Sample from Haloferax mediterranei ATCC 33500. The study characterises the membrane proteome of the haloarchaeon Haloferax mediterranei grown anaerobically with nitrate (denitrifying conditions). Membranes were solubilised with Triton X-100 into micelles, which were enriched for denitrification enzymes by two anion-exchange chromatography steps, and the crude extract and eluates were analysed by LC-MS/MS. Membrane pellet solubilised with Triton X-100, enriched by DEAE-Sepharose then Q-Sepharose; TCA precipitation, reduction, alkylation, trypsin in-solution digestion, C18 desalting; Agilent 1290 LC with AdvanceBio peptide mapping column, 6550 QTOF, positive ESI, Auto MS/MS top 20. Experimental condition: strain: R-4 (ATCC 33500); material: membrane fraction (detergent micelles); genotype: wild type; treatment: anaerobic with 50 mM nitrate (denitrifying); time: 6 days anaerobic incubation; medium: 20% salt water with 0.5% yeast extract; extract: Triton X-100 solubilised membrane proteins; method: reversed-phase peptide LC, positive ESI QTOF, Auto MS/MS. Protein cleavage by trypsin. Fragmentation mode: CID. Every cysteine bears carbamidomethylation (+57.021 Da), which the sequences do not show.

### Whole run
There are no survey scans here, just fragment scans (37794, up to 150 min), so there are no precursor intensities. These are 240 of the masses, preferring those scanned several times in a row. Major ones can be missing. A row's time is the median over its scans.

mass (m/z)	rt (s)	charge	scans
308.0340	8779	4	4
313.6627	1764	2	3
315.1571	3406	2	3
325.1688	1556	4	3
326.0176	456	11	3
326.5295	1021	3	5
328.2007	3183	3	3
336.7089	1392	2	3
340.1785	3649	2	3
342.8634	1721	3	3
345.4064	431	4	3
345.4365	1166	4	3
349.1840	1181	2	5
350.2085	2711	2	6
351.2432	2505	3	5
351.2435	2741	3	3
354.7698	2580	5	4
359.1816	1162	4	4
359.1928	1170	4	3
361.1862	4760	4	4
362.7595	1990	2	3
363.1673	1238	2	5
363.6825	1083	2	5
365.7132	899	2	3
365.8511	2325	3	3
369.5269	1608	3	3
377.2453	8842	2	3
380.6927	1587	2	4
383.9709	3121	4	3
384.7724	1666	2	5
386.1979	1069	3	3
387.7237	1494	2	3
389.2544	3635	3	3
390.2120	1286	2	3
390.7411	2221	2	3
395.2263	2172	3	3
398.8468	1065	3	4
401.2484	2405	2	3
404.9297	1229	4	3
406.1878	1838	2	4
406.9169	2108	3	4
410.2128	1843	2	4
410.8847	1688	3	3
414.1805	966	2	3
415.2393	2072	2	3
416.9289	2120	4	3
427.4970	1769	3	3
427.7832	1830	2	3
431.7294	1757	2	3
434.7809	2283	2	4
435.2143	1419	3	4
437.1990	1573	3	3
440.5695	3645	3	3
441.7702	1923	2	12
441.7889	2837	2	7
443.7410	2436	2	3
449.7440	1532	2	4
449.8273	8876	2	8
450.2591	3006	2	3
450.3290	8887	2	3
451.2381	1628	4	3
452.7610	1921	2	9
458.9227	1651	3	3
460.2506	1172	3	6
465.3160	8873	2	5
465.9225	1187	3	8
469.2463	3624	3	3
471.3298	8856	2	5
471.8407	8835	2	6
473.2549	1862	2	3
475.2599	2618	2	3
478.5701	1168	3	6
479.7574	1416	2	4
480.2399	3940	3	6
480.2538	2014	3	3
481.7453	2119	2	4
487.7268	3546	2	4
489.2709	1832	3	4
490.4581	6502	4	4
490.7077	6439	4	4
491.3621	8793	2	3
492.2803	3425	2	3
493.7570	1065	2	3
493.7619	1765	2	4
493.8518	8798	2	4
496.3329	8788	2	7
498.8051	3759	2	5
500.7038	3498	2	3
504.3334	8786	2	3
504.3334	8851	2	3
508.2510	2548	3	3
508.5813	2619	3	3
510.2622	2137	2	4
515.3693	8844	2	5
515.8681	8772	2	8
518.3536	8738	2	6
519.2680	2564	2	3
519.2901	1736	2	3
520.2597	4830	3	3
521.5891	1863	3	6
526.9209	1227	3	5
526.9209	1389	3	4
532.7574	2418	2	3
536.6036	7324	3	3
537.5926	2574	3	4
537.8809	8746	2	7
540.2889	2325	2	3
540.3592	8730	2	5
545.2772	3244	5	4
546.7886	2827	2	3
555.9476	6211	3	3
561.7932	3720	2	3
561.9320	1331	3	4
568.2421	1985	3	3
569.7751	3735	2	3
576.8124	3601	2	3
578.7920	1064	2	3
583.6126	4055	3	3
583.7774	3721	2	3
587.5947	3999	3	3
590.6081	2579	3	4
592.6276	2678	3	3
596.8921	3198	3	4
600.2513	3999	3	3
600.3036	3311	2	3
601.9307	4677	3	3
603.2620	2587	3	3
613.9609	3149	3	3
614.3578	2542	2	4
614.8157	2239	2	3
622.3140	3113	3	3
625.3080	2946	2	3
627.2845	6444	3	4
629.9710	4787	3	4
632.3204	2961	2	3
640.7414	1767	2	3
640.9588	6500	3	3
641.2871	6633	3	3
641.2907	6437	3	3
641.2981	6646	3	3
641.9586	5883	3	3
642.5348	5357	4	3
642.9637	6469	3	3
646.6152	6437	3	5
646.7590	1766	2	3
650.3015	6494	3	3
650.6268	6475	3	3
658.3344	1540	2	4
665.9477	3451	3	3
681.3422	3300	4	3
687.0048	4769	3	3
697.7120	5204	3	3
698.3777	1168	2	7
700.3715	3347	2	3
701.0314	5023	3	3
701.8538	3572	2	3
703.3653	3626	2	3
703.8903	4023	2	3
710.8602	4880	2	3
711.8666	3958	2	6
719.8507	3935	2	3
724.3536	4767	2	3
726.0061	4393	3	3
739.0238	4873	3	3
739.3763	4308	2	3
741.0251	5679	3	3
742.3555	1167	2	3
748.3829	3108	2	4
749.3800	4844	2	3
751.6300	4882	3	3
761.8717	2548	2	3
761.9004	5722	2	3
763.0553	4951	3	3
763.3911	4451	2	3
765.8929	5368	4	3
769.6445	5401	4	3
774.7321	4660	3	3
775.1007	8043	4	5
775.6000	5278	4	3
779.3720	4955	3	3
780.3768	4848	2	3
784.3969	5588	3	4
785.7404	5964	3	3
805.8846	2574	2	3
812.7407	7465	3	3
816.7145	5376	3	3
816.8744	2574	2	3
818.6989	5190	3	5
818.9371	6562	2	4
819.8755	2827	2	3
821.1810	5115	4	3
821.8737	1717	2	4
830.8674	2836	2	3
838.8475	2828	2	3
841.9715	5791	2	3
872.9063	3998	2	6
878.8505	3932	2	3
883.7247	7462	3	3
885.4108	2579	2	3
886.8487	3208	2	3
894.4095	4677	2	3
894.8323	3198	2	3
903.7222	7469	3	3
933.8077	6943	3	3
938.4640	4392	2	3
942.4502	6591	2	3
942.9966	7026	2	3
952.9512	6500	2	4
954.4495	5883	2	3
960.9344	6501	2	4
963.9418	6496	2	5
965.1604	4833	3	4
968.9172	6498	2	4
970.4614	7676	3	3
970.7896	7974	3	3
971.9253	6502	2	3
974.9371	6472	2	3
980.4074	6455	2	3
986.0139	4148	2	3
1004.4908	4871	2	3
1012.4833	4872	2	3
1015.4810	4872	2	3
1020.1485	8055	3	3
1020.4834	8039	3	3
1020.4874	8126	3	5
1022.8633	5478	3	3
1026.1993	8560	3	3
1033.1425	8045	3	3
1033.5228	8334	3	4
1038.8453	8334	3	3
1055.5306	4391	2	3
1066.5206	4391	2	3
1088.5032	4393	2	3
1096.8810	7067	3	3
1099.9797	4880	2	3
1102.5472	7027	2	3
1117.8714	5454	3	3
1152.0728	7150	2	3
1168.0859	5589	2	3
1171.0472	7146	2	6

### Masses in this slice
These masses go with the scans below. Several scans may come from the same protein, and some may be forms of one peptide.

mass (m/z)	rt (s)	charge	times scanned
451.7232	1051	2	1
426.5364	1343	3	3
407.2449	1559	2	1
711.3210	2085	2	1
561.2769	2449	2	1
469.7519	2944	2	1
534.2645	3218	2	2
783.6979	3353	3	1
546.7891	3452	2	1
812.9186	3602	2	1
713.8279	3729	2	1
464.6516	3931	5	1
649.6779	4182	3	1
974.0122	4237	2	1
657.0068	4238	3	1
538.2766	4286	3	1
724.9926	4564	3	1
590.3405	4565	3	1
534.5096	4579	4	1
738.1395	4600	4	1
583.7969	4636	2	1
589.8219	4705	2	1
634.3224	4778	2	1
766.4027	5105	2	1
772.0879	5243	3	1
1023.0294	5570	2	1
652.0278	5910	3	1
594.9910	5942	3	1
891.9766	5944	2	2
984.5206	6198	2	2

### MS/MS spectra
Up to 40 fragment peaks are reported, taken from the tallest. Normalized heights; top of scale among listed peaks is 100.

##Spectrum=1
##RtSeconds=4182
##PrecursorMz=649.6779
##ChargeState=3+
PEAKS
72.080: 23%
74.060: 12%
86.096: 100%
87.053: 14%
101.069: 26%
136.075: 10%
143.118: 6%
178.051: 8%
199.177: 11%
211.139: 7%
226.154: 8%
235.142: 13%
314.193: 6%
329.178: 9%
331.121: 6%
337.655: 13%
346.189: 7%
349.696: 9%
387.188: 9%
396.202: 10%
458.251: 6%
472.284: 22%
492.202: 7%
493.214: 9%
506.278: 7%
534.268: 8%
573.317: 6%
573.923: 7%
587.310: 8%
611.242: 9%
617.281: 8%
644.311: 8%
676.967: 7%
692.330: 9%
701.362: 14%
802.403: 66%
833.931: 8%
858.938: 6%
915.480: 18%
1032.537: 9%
Peak assignments: 472.28 is y4+; 587.31 is y5+; 701.36 is y6+; 802.40 is y7+; 915.48 is y8+; 458.25 is y8++; 492.20 is b4+; 692.33 is b6+; 1032.54 is b9+; 506.28 is y9-NH3++; 833.93 is y15-H2O++; 235.14 is a2+; 331.12 is internal TND; 72.08 is V immonium; 74.06 is T immonium; 86.10 is L/I immonium; 101.07 is Q immonium; 136.08 is Y immonium
Interpretation: VYDNVTVQIITNDPTVR (highly likely)

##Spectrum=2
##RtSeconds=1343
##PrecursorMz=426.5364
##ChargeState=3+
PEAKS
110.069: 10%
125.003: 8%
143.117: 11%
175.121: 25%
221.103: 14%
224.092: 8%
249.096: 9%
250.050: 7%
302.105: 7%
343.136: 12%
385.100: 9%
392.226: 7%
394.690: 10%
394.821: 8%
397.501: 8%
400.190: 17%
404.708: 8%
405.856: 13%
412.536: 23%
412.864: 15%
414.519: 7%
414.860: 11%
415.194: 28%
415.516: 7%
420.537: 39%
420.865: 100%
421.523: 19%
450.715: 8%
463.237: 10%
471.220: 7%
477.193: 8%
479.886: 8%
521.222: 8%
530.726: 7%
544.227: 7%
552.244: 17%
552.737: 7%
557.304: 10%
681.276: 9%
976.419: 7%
Peak assignments: -
Interpretation: no reliable match

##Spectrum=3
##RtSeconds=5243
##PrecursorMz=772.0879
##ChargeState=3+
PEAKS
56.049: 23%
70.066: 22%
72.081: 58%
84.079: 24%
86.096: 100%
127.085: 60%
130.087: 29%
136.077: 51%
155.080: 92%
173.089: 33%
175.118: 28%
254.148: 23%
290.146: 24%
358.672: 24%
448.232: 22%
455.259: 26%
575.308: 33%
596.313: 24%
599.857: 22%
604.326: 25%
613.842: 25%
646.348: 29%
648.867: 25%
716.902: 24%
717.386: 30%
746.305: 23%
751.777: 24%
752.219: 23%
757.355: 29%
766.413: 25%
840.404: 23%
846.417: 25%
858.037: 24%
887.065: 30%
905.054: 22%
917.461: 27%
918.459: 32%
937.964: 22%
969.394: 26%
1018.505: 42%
Peak assignments: 175.12 is y1+; 290.15 is y2+; 575.31 is y5+; 646.35 is y6+; 717.39 is y7+; 846.42 is y8+; 917.46 is y9+; 1018.51 is y10+; 648.87 is b13++; 127.09 is b2-NH3++; 455.26 is b9-H2O++; 766.41 is prec-NH3+++; 155.08 is internal AT-H2O; 173.09 is internal AT; 72.08 is V immonium; 86.10 is L/I immonium
Interpretation: LRDAGITTVGQLATAEAATLADR (highly likely)

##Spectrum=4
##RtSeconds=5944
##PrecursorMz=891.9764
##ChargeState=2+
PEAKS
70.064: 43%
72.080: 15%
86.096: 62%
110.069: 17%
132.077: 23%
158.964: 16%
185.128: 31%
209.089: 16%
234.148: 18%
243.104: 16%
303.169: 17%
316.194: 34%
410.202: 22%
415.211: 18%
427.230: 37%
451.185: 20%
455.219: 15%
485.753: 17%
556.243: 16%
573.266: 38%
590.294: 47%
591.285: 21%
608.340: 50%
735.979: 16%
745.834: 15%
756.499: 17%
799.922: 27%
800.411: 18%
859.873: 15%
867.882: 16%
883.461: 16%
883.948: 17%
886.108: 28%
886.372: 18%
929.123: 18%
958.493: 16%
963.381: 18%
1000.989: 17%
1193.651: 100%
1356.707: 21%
Peak assignments: 234.15 is y2+; 608.34 is y5+; 1193.65 is y10+; 1356.71 is y11+; 799.92 is y13++; 185.13 is b2+; 427.23 is b4+; 590.29 is b5+; 410.20 is b4-NH3+; 573.27 is b5-NH3+; 883.46 is prec-NH3++; 70.06 is P immonium; 72.08 is V immonium; 86.10 is L/I immonium
Interpretation: IANQYPDLFIFVQSK (highly likely)

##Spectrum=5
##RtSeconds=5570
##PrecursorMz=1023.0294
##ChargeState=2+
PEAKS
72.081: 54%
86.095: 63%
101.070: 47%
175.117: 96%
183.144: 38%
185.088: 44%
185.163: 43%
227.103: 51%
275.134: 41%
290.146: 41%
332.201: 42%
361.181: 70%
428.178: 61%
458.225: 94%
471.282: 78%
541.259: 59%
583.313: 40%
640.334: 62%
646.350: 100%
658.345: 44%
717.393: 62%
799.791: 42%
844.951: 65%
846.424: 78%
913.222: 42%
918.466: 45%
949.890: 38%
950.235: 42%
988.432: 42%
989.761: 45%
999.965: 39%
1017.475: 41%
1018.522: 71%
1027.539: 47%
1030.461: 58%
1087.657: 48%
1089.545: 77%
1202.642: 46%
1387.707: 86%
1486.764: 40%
Relative to scan 3, this peptide measures about 269.20 Da lighter. Recurring here: scan 3's y1+, y2+, y6+, y7+, y8+ and y10+.
Peak assignments: 175.12 is y1+; 290.15 is y2+; 361.18 is y3+; 646.35 is y6+; 717.39 is y7+; 846.42 is y8+; 1018.52 is y10+; 1089.55 is y11+; 1202.64 is y12+; 1387.71 is y14+; 1486.76 is y15+; 844.95 is y17++; 458.23 is b5+; 658.35 is b7+; 1027.54 is b11+; 541.26 is b6-H2O+; 640.33 is b7-H2O+; 72.08 is V immonium; 86.10 is L/I immonium; 101.07 is Q immonium
Interpretation: DAGITTVGQLATAEAATLADR (almost certain)

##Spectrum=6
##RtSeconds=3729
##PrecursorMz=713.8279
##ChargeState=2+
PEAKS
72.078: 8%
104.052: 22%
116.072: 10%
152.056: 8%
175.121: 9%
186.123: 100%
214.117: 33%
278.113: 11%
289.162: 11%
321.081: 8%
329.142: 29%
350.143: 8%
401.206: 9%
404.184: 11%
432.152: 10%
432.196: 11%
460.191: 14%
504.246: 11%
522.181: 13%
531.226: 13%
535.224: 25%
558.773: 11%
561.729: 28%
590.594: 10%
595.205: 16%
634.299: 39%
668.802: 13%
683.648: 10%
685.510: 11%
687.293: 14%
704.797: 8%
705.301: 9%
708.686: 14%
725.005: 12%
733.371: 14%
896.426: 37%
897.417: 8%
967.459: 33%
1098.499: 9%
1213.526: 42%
Peak assignments: 175.12 is y1+; 289.16 is y2+; 404.18 is y3+; 535.22 is y4+; 634.30 is y5+; 733.37 is y6+; 896.43 is y7+; 967.46 is y8+; 1098.50 is y9+; 1213.53 is y10+; 214.12 is b2+; 329.14 is b3+; 460.19 is b4+; 531.23 is b5+; 186.12 is a2+; 705.30 is prec-NH3++; 72.08 is V immonium; 104.05 is M immonium
Interpretation: NVDMAYVVMDNR (almost certain)

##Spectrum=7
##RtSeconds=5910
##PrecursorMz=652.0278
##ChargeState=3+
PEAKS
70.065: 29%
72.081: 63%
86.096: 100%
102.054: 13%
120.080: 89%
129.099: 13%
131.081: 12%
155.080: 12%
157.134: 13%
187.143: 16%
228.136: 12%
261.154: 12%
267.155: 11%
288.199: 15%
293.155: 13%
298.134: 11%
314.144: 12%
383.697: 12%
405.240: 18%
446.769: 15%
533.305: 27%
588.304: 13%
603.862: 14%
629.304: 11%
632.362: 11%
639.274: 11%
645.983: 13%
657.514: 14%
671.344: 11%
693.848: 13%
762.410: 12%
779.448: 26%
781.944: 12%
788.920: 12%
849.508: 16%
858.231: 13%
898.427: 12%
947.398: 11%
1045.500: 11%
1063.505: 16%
Peak assignments: 405.24 is y3+; 533.31 is y4+; 267.16 is y4++; 632.36 is y5+; 779.45 is y6+; 446.77 is y7++; 762.41 is y6-NH3+; 898.43 is b8-NH3+; 1045.50 is b9-NH3+; 157.13 is a2+; 228.14 is internal VQ; 314.14 is internal ANQ; 70.07 is P immonium; 72.08 is V immonium; 86.10 is L/I immonium; 120.08 is F immonium
Interpretation: IANQYPDLFIFVQSKK(+43.01) (less likely); else IANQYPDLFIFVQSK(+43.01)K (less likely)
Positional isomers that this scan does not fully resolve.

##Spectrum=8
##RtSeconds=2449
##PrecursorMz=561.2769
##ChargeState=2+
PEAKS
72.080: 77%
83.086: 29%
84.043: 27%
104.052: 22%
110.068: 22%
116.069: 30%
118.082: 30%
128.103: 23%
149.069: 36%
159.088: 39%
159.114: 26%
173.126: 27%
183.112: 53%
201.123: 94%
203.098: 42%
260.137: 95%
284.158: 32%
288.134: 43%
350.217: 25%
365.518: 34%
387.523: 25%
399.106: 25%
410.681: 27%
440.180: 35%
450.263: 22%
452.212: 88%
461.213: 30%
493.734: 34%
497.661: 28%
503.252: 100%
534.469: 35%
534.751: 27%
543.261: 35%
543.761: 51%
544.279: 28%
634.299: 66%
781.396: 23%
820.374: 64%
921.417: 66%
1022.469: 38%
Peak assignments: 503.25 is y4+; 634.30 is y5+; 820.37 is y6+; 921.42 is y7+; 461.21 is y7++; 1022.47 is y8+; 201.12 is b2+; 452.21 is y7-H2O++; 183.11 is b2-H2O+; 284.16 is b3-H2O+; 173.13 is a2+; 260.14 is internal TW-CO; 288.13 is internal TW; 72.08 is V immonium; 84.04 is E-H2O immonium; 104.05 is M immonium
Interpretation: VTTWMEQAR (almost certain)

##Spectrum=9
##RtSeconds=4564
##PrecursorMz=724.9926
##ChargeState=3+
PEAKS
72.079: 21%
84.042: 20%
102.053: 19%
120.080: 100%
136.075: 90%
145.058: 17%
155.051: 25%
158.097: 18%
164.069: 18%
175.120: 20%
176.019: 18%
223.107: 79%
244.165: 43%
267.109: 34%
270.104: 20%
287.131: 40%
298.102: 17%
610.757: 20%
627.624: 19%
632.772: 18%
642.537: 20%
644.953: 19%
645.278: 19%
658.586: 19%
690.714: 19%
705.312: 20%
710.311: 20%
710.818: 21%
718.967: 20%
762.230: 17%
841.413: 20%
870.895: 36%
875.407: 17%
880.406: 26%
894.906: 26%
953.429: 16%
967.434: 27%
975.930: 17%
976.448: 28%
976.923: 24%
Peak assignments: -
Interpretation: unassigned

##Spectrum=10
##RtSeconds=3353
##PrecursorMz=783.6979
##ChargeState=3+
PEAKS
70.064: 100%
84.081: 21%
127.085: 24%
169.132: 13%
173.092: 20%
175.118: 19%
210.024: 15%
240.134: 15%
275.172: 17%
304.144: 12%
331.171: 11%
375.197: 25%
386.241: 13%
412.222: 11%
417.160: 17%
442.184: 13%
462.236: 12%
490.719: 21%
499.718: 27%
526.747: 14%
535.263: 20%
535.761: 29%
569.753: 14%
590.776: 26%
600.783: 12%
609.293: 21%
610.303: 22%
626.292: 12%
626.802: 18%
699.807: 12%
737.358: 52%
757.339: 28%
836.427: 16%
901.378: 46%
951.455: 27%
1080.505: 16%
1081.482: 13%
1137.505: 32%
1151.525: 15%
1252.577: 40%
Peak assignments: 175.12 is y1+; 375.20 is y3+; 462.24 is y4+; 609.29 is y5+; 737.36 is y6+; 836.43 is y7+; 951.46 is y8+; 1080.51 is y9+; 1151.53 is y10+; 1252.58 is y11+; 626.80 is y11++; 901.38 is b9+; 499.72 is b10++; 699.81 is b14++; 757.34 is b15++; 442.18 is b9-H2O++; 490.72 is b10-H2O++; 590.78 is b12-H2O++; 626.29 is b13-H2O++; 173.09 is internal AT; 417.16 is internal TAED; 70.06 is P immonium
Interpretation: EGATFHSGNPVTAEDVQFSAER (almost certain)

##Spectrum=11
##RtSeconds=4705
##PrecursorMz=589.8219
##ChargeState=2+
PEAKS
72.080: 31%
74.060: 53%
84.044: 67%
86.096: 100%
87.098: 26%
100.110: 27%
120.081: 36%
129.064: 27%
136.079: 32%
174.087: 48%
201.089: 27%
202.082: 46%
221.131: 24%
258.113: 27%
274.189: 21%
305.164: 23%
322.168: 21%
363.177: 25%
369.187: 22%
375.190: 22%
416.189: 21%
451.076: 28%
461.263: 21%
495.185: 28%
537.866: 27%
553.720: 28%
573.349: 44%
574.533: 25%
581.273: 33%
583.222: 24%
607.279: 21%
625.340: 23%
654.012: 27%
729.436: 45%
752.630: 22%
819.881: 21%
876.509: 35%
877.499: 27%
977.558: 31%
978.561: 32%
Peak assignments: 274.19 is y2+; 573.35 is y4+; 729.44 is y6+; 876.51 is y7+; 977.56 is y8+; 202.08 is b2+; 174.09 is a2+; 72.08 is V immonium; 74.06 is T immonium; 86.10 is L/I immonium; 120.08 is F immonium; 978.56 is y8+ isotope
Interpretation: NSTFGVLWVR (almost certain)

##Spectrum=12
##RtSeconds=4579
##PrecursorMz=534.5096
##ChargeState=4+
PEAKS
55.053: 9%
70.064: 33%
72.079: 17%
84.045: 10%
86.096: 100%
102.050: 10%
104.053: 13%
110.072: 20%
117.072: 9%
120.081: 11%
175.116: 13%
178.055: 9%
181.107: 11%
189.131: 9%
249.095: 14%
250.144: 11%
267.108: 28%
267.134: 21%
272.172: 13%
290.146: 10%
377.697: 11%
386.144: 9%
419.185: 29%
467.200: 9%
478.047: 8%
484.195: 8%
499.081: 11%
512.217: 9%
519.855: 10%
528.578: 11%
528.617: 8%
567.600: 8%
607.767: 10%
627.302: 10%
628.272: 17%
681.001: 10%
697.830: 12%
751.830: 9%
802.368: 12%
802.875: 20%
Peak assignments: 175.12 is y1+; 290.15 is y2+; 419.19 is y3+; 697.83 is y12++; 267.11 is b2+; 628.27 is b5+; 802.37 is b14++; 249.10 is b2-H2O+; 70.06 is P immonium; 72.08 is V immonium; 84.05 is E-H2O immonium; 86.10 is L/I immonium; 110.07 is H immonium; 120.08 is F immonium; 802.88 is b14++ isotope
Interpretation: EHFDVLPAHVDLDDIEDR (highly likely)

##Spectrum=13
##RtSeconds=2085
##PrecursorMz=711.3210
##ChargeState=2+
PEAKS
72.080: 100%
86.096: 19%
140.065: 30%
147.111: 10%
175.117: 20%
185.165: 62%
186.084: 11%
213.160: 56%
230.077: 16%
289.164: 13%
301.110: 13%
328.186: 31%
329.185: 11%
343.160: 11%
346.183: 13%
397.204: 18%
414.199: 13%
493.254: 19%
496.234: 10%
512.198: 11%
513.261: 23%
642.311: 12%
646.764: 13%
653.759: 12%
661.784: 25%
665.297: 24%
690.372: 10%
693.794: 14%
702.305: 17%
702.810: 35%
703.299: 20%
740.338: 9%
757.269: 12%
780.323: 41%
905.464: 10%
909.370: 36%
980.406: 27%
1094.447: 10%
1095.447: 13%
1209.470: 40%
Peak assignments: 175.12 is y1+; 289.16 is y2+; 346.18 is y3+; 493.25 is y4+; 665.30 is y6+; 780.32 is y7+; 909.37 is y8+; 980.41 is y9+; 1094.45 is y10+; 1209.47 is y11+; 661.78 is y12++; 213.16 is b2+; 328.19 is b3+; 513.26 is b5+; 642.31 is b6+; 496.23 is b5-NH3+; 185.17 is a2+; 702.31 is prec-H2O++; 702.81 is prec-NH3++; 230.08 is internal DN; 343.16 is internal LDN; 414.20 is internal LDNA; 72.08 is V immonium; 86.10 is L/I immonium; 1095.45 is y10+ isotope
Interpretation: VLDNAEDGDFGNR (almost certain)

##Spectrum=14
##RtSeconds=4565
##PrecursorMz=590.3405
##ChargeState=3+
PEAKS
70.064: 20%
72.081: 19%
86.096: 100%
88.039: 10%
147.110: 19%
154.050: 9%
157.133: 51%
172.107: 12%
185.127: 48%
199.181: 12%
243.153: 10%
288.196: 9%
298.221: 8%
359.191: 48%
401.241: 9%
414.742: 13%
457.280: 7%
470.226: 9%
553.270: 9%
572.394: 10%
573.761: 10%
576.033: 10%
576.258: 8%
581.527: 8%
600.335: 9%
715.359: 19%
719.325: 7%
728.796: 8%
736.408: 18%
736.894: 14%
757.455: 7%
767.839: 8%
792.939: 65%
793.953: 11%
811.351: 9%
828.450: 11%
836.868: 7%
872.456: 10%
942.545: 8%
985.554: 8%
Peak assignments: 359.19 is y3+; 600.34 is y5+; 715.36 is y6+; 828.45 is y7+; 736.41 is y12++; 792.94 is y13++; 185.13 is b2+; 414.74 is b7++; 470.23 is y4-NH3+; 157.13 is a2+; 70.06 is P immonium; 86.10 is L/I immonium; 88.04 is D immonium
Interpretation: ALINRPYILDLQPDK (almost certain)

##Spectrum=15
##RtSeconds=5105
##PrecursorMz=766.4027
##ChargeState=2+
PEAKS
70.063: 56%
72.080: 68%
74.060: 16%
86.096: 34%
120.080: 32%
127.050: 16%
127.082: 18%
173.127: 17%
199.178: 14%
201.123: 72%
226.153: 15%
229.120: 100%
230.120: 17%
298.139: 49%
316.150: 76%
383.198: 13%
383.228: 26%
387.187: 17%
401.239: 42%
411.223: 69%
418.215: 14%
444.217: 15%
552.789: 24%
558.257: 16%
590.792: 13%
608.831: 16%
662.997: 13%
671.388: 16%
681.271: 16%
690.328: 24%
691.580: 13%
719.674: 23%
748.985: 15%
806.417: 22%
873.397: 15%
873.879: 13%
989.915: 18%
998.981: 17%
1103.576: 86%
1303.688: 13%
Peak assignments: 806.42 is y6+; 1103.58 is y9+; 608.83 is y10++; 1303.69 is y11+; 229.12 is b2+; 316.15 is b3+; 298.14 is b3-H2O+; 411.22 is b4-H2O+; 201.12 is a2+; 70.06 is P immonium; 72.08 is V immonium; 74.06 is T immonium; 86.10 is L/I immonium; 120.08 is F immonium
Interpretation: VESIPTVTTFYFK (highly likely)

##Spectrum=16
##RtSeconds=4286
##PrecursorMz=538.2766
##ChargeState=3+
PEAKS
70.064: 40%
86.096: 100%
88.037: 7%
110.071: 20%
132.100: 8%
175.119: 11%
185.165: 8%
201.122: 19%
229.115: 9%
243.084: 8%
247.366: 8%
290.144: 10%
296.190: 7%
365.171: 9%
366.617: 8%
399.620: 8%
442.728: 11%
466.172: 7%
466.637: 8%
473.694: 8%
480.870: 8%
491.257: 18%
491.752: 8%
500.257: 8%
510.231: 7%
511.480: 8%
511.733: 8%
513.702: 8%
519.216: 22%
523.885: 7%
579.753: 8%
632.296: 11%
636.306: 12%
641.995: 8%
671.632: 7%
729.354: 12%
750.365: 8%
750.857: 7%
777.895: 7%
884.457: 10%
Peak assignments: 175.12 is y1+; 290.14 is y2+; 519.22 is y4+; 632.30 is y5+; 729.35 is y6+; 579.75 is y9++; 636.31 is y10++; 750.37 is y12++; 229.12 is b2+; 884.46 is b7+; 442.73 is b7++; 491.26 is b8++; 201.12 is a2+; 70.06 is P immonium; 86.10 is L/I immonium; 110.07 is H immonium
Interpretation: LDLLHYEPLNDDR (highly likely)

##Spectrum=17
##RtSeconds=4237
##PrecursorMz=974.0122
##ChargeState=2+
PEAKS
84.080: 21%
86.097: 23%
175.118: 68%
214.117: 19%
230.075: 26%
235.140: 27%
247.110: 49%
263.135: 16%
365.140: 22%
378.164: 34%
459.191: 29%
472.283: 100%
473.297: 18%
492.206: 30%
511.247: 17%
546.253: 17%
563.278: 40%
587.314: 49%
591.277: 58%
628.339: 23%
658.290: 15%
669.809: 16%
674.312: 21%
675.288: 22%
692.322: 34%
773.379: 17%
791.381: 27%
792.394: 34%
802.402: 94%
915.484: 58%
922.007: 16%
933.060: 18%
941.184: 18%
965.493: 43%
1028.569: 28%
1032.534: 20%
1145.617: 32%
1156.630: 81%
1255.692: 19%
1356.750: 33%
Same neutral mass as scan 1, at another charge. The peaks in common include that scan's b4+, b6+, b9+, y4+, y5+, y7+ and y8+.
Peak assignments: 175.12 is y1+; 472.28 is y4+; 587.31 is y5+; 802.40 is y7+; 915.48 is y8+; 1028.57 is y9+; 1156.63 is y10+; 1255.69 is y11+; 1356.75 is y12+; 263.14 is b2+; 378.16 is b3+; 492.21 is b4+; 591.28 is b5+; 692.32 is b6+; 791.38 is b7+; 1032.53 is b9+; 1145.62 is b10+; 674.31 is b6-H2O+; 675.29 is b6-NH3+; 773.38 is b7-H2O+; 235.14 is a2+; 563.28 is a5+; 965.49 is prec-NH3++; 214.12 is internal NV; 230.08 is internal DN; 86.10 is L/I immonium
Interpretation: VYDNVTVQIITNDPTVR (almost certain)

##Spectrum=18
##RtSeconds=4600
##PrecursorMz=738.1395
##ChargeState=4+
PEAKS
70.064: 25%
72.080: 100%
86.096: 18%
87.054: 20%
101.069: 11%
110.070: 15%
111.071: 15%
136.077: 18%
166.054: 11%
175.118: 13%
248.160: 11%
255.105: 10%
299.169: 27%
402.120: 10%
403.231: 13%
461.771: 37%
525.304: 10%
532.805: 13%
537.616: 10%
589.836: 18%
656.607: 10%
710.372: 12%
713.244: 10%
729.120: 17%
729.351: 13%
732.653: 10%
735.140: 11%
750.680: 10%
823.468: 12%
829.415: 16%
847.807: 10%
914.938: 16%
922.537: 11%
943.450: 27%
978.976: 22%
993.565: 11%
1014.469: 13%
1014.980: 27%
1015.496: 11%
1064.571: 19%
Peak assignments: 175.12 is y1+; 1064.57 is y10+; 914.94 is y18++; 943.45 is y19++; 978.98 is y20++; 1014.47 is y21++; 299.17 is b3+; 823.47 is b8+; 922.54 is b9+; 993.57 is b10+; 525.30 is internal PNLTV; 70.06 is P immonium; 72.08 is V immonium; 86.10 is L/I immonium; 87.05 is N immonium; 110.07 is H immonium; 136.08 is Y immonium
Interpretation: LANPNLTVVAAGGDGDGYSIGAGHFIHAVR (highly likely)

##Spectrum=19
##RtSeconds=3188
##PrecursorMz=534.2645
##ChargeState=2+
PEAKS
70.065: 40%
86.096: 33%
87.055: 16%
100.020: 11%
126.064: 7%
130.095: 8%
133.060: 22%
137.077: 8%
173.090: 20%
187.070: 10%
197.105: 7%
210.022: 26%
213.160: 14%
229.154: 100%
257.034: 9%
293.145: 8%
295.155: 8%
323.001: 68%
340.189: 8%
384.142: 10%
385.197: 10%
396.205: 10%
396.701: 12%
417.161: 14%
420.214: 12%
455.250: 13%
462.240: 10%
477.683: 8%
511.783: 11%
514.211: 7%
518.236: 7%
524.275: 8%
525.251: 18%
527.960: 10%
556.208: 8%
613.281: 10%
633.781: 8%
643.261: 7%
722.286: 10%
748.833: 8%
Peak assignments: 229.15 is y2+; 455.25 is y4+; 173.09 is b2+; 417.16 is b4+; 514.21 is b5+; 613.28 is b6+; 340.19 is y3-H2O+; 70.07 is P immonium; 86.10 is L/I immonium
Interpretation: TADEPVPEPI (almost certain)

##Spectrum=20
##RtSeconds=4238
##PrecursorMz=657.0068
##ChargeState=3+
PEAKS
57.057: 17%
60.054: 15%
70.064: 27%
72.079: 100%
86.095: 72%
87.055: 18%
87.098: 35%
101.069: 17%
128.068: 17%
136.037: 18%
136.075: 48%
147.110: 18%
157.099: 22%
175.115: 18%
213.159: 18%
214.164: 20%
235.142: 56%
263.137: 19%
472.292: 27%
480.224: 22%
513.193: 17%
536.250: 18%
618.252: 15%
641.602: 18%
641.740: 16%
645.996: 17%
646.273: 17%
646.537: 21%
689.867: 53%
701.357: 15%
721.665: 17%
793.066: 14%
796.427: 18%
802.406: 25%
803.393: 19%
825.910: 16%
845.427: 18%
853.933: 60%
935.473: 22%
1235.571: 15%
Peak assignments: -
Interpretation: none found

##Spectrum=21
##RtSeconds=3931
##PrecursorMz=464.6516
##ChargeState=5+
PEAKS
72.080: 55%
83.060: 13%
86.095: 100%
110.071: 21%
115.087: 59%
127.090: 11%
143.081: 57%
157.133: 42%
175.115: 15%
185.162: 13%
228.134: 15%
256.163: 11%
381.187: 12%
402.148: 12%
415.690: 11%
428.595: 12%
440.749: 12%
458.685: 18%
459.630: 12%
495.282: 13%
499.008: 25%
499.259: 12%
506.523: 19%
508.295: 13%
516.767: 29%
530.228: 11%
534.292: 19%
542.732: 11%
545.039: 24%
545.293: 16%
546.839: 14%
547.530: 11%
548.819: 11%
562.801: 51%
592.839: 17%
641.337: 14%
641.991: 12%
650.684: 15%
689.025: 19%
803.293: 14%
Peak assignments: -
Interpretation: unassigned

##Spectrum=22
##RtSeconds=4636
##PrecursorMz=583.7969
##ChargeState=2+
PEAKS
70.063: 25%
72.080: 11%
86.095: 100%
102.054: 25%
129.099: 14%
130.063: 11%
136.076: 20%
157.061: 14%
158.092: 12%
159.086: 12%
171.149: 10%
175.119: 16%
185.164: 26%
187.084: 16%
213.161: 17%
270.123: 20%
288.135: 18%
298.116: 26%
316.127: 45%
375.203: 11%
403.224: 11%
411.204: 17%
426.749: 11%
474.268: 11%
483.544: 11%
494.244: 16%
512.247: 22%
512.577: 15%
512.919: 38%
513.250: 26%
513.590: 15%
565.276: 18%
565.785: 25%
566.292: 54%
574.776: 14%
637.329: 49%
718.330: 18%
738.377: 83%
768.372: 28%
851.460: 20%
Peak assignments: 175.12 is y1+; 566.29 is y4+; 637.33 is y5+; 738.38 is y6+; 851.46 is y7+; 316.13 is b2+; 158.09 is y1-NH3+; 298.12 is b2-H2O+; 411.20 is b3-H2O+; 512.25 is b4-H2O+; 102.05 is a1+; 288.14 is a2+; 86.10 is L/I immonium; 136.08 is Y immonium
Interpretation: EWLTAYLDR (almost certain)

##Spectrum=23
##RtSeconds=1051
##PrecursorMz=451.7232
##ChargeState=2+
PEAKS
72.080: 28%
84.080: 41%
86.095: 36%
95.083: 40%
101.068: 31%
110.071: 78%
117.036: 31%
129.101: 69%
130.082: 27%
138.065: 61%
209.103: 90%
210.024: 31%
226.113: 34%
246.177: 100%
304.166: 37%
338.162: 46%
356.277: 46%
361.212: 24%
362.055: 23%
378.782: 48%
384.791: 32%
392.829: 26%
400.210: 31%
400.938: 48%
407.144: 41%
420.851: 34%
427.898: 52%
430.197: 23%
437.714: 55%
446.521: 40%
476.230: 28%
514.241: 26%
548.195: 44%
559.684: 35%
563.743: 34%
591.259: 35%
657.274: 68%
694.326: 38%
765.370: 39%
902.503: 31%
Peak assignments: 246.18 is y2+; 361.21 is y3+; 476.23 is y4+; 765.37 is y7+; 209.10 is b2+; 657.27 is b6+; 129.10 is y1-H2O+; 338.16 is b3-H2O+; 72.08 is V immonium; 84.08 is K-NH3 immonium; 110.07 is H immonium
Interpretation: HAFADDVK (almost certain)

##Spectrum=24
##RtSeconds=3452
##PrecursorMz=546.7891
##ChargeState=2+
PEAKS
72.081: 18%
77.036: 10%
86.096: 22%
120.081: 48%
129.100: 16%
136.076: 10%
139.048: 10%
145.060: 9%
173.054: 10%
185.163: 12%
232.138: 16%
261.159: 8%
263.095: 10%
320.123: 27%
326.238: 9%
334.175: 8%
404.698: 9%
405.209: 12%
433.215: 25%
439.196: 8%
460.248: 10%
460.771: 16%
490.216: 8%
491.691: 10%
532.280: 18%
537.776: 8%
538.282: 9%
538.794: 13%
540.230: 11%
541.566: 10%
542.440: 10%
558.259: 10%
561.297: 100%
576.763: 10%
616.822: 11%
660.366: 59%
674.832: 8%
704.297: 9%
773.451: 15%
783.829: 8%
Peak assignments: 232.14 is y2+; 460.25 is y4+; 561.30 is y5+; 660.37 is y6+; 773.45 is y7+; 460.77 is y8++; 173.05 is b2+; 320.12 is b3+; 433.22 is b4+; 532.28 is b5+; 145.06 is a2+; 405.21 is a4+; 537.78 is prec-H2O++; 538.28 is prec-NH3++; 261.16 is internal FL; 72.08 is V immonium; 86.10 is L/I immonium; 120.08 is F immonium
Interpretation: GDFLVTEVGR (almost certain)

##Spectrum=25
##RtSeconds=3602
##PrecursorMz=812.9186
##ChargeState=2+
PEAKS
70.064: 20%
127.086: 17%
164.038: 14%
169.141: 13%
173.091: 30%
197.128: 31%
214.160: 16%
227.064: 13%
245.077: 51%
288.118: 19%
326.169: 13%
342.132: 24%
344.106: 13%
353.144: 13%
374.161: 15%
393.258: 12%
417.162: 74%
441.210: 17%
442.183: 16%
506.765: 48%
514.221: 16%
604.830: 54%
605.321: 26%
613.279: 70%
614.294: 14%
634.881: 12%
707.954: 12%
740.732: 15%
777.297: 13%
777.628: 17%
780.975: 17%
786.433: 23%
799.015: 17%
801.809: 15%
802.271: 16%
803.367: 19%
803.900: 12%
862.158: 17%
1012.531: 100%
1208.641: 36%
Compared with scan 19, this peptide measures about 557.31 Da heavier. Shared peaks include that scan's b2+, b4+, b5+ and b6+.
Peak assignments: 786.43 is y8+; 1012.53 is y10+; 506.77 is y10++; 1208.64 is y12+; 604.83 is y12++; 173.09 is b2+; 288.12 is b3+; 417.16 is b4+; 514.22 is b5+; 613.28 is b6+; 803.90 is prec-H2O++; 197.13 is internal PV; 227.06 is internal DE-H2O; 245.08 is internal DE; 326.17 is internal EPV; 70.06 is P immonium
Interpretation: TADEPVPEPIDLSGGK (highly likely)

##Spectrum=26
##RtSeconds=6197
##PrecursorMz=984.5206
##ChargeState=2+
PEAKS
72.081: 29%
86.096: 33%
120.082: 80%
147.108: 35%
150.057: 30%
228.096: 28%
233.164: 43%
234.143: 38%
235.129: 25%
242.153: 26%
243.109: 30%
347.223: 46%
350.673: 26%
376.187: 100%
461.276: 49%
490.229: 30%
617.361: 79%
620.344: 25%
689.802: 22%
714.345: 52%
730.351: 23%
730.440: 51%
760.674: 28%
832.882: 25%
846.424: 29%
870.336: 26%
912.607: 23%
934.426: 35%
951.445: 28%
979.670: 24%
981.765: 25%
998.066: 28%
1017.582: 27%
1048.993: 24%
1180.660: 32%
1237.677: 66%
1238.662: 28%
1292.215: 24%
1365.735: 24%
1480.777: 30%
Peak assignments: 234.14 is y2+; 347.22 is y3+; 617.36 is y6+; 730.44 is y7+; 1017.58 is y10+; 1180.66 is y11+; 1237.68 is y12+; 1365.74 is y13+; 376.19 is b3+; 951.45 is b8+; 714.35 is b6-NH3+; 934.43 is b8-NH3+; 233.16 is a2+; 243.11 is internal NQ; 72.08 is V immonium; 86.10 is L/I immonium; 120.08 is F immonium
Interpretation: FLDINQGYSSLLGNVLSK (almost certain)

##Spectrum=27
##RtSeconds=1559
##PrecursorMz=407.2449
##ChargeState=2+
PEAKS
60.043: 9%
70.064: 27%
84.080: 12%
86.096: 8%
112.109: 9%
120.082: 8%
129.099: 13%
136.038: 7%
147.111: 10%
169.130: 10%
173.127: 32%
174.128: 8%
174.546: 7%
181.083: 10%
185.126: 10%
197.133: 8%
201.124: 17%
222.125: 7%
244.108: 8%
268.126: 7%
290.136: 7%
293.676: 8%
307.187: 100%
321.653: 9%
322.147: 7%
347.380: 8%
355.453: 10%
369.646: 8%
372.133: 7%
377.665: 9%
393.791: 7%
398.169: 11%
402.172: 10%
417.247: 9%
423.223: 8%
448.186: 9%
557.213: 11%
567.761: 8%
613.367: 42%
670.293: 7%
Peak assignments: 147.11 is y1+; 417.25 is y5+; 613.37 is y7+; 307.19 is y7++; 201.12 is b2+; 173.13 is a2+; 70.06 is P immonium; 84.08 is K-NH3 immonium; 86.10 is L/I immonium
Interpretation: SLPVAAGAK (highly likely)

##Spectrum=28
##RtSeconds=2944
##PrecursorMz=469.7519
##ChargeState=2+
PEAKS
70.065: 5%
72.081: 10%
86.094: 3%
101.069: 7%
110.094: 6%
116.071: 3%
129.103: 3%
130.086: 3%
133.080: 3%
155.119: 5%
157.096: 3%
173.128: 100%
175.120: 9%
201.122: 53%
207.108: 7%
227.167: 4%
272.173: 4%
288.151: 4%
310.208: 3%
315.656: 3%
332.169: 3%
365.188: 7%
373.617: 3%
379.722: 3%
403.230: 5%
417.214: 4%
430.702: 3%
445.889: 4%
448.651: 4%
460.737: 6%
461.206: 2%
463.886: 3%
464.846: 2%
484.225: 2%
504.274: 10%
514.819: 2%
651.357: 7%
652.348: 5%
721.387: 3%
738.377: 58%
Peak assignments: 175.12 is y1+; 403.23 is y3+; 504.27 is y4+; 651.36 is y5+; 738.38 is y6+; 201.12 is b2+; 288.15 is b3+; 417.21 is b4-H2O+; 173.13 is a2+; 460.74 is prec-H2O++; 72.08 is V immonium; 86.09 is L/I immonium
Interpretation: TVSFTLDR (almost certain)

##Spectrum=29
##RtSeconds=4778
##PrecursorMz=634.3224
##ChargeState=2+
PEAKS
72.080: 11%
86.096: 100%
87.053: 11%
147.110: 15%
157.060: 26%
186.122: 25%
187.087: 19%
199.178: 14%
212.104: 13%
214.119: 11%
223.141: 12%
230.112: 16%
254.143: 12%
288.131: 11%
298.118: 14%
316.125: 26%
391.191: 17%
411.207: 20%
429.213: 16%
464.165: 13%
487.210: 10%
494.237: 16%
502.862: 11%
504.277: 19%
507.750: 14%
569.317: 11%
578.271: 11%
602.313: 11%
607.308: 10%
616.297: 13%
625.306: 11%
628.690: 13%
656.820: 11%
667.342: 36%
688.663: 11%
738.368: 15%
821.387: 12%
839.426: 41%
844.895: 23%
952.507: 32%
Against scan 22, this peptide measures about 101.05 Da heavier. Recurring here: that scan's b2+. Shifted by that mass: scan 22's y4+ to 667.34 (y5+ here), y5+ to 738.37 (y6+ here), y6+ to 839.43 (y7+ here), y7+ to 952.51 (y8+ here).
Peak assignments: 391.19 is y3+; 504.28 is y4+; 667.34 is y5+; 738.37 is y6+; 839.43 is y7+; 952.51 is y8+; 316.13 is b2+; 429.21 is b3+; 298.12 is b2-H2O+; 411.21 is b3-H2O+; 288.13 is a2+; 625.31 is prec-H2O++; 86.10 is L/I immonium
Interpretation: EWLTAYLDRT (almost certain)

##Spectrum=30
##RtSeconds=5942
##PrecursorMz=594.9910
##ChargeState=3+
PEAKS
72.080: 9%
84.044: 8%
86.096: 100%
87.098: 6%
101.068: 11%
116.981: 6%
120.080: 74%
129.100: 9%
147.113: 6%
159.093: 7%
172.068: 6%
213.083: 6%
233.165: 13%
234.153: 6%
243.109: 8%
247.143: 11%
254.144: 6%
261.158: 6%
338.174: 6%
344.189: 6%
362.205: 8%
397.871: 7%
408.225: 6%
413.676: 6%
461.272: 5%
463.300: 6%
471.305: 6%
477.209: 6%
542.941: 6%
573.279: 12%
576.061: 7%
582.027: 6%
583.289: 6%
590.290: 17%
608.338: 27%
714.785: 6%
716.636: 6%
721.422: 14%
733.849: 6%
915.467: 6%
Peak assignments: 147.11 is y1+; 362.21 is y3+; 461.27 is y4+; 608.34 is y5+; 721.42 is y6+; 590.29 is b5+; 915.47 is b8+; 344.19 is y3-H2O+; 233.17 is internal LF-CO; 243.11 is internal NQ; 247.14 is internal FV; 261.16 is internal LF; 408.23 is internal FIF; 477.21 is internal ANQY; 72.08 is V immonium; 84.04 is Q-NH3 immonium; 86.10 is L/I immonium; 120.08 is F immonium; 87.10 is L/I immonium isotope
Interpretation: IANQYPDLFIFVQSK (almost certain)

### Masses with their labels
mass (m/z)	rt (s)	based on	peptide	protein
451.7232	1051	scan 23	HAFADDVK	ABC transporter substrate-binding protein (M0IQ54)
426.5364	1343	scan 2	unknown	-
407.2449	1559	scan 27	SLPVAAGAK	korB
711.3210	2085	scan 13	VLDNAEDGDFGNR	ABC transporter substrate-binding protein (M0IQ54)
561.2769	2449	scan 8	VTTWMEQAR	phaC1
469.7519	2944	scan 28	TVSFTLDR	ABC transporter substrate-binding protein (M0IQ54)
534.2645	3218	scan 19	TADEPVPEPI	nosL
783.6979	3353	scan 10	EGATFHSGNPVTAEDVQFSAER	ABC transporter substrate-binding protein (M0IQ54)
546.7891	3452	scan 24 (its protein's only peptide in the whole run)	GDFLVTEVGR	Cell surface glycoprotein (I3R6Q0) (rests on one peptide)
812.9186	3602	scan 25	TADEPVPEPIDLSGGK	nosL
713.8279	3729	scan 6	NVDMAYVVMDNR	korB
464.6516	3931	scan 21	unknown	-
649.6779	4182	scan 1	VYDNVTVQIITNDPTVR	ABC transporter substrate-binding protein (M0IQ54)
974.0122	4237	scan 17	VYDNVTVQIITNDPTVR	ABC transporter substrate-binding protein (M0IQ54)
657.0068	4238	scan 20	unknown	-
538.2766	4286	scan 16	LDLLHYEPLNDDR	phaC1
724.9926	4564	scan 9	unknown	-
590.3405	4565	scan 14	ALINRPYILDLQPDK	phaC1
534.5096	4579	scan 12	EHFDVLPAHVDLDDIEDR	soj
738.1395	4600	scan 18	LANPNLTVVAAGGDGDGYSIGAGHFIHAVR	korB
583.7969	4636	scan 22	EWLTAYLDR	nosL
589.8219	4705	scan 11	NSTFGVLWVR	soj
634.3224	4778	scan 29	EWLTAYLDRT	nosL
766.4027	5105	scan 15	VESIPTVTTFYFK	ABC transporter substrate-binding protein (M0IQ54)
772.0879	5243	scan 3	LRDAGITTVGQLATAEAATLADR	phaC1
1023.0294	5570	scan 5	DAGITTVGQLATAEAATLADR	phaC1
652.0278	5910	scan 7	IANQYPDLFIFVQSKK(+43.01) (only a guess)	ABC transporter substrate-binding protein (M0IQ54), if the peptide is right
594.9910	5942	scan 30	IANQYPDLFIFVQSK	ABC transporter substrate-binding protein (M0IQ54)
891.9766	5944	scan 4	IANQYPDLFIFVQSK	ABC transporter substrate-binding protein (M0IQ54)
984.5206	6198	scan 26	FLDINQGYSSLLGNVLSK	ABC transporter substrate-binding protein (M0IQ54)

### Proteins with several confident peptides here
- Scans 1, 4, 10, 13, 15, 17, 23, 26, 28 and 30: 8 peptides of ABC transporter substrate-binding protein (BM92_19575, M0IQ54). These scans cover residues 140-179, 189-196, 216-228, 273-289, 320-332, 528-542 and 544-551 of its 571 residues. Scan 7 may belong here too.
- Scans 3, 5, 8, 14 and 16: 5 peptides of Poly(3-hydroxyalkanoate) polymerase subunit PhaC (phaC1, I3R7Z6). These scans cover residues 56-68, 78-92, 400-422 and 430-438 of its 442 residues.
- Scans 6, 18 and 27: 3 peptides of 2-oxoacid ferredoxin oxidoreductase (korB, I3R2X2). These scans cover residues 73-111 and 113-124 of its 287 residues.
- Scans 11 and 12: 2 peptides of Chromosome partitioning protein (soj, I3RAV6). These scans cover residues 82-99 and 102-111 of its 274 residues.
- Scans 19, 22, 25 and 29: 4 peptides of NosL (nosL, I3R9L0). These scans cover residues 39-54 and 194-203 of its 203 residues.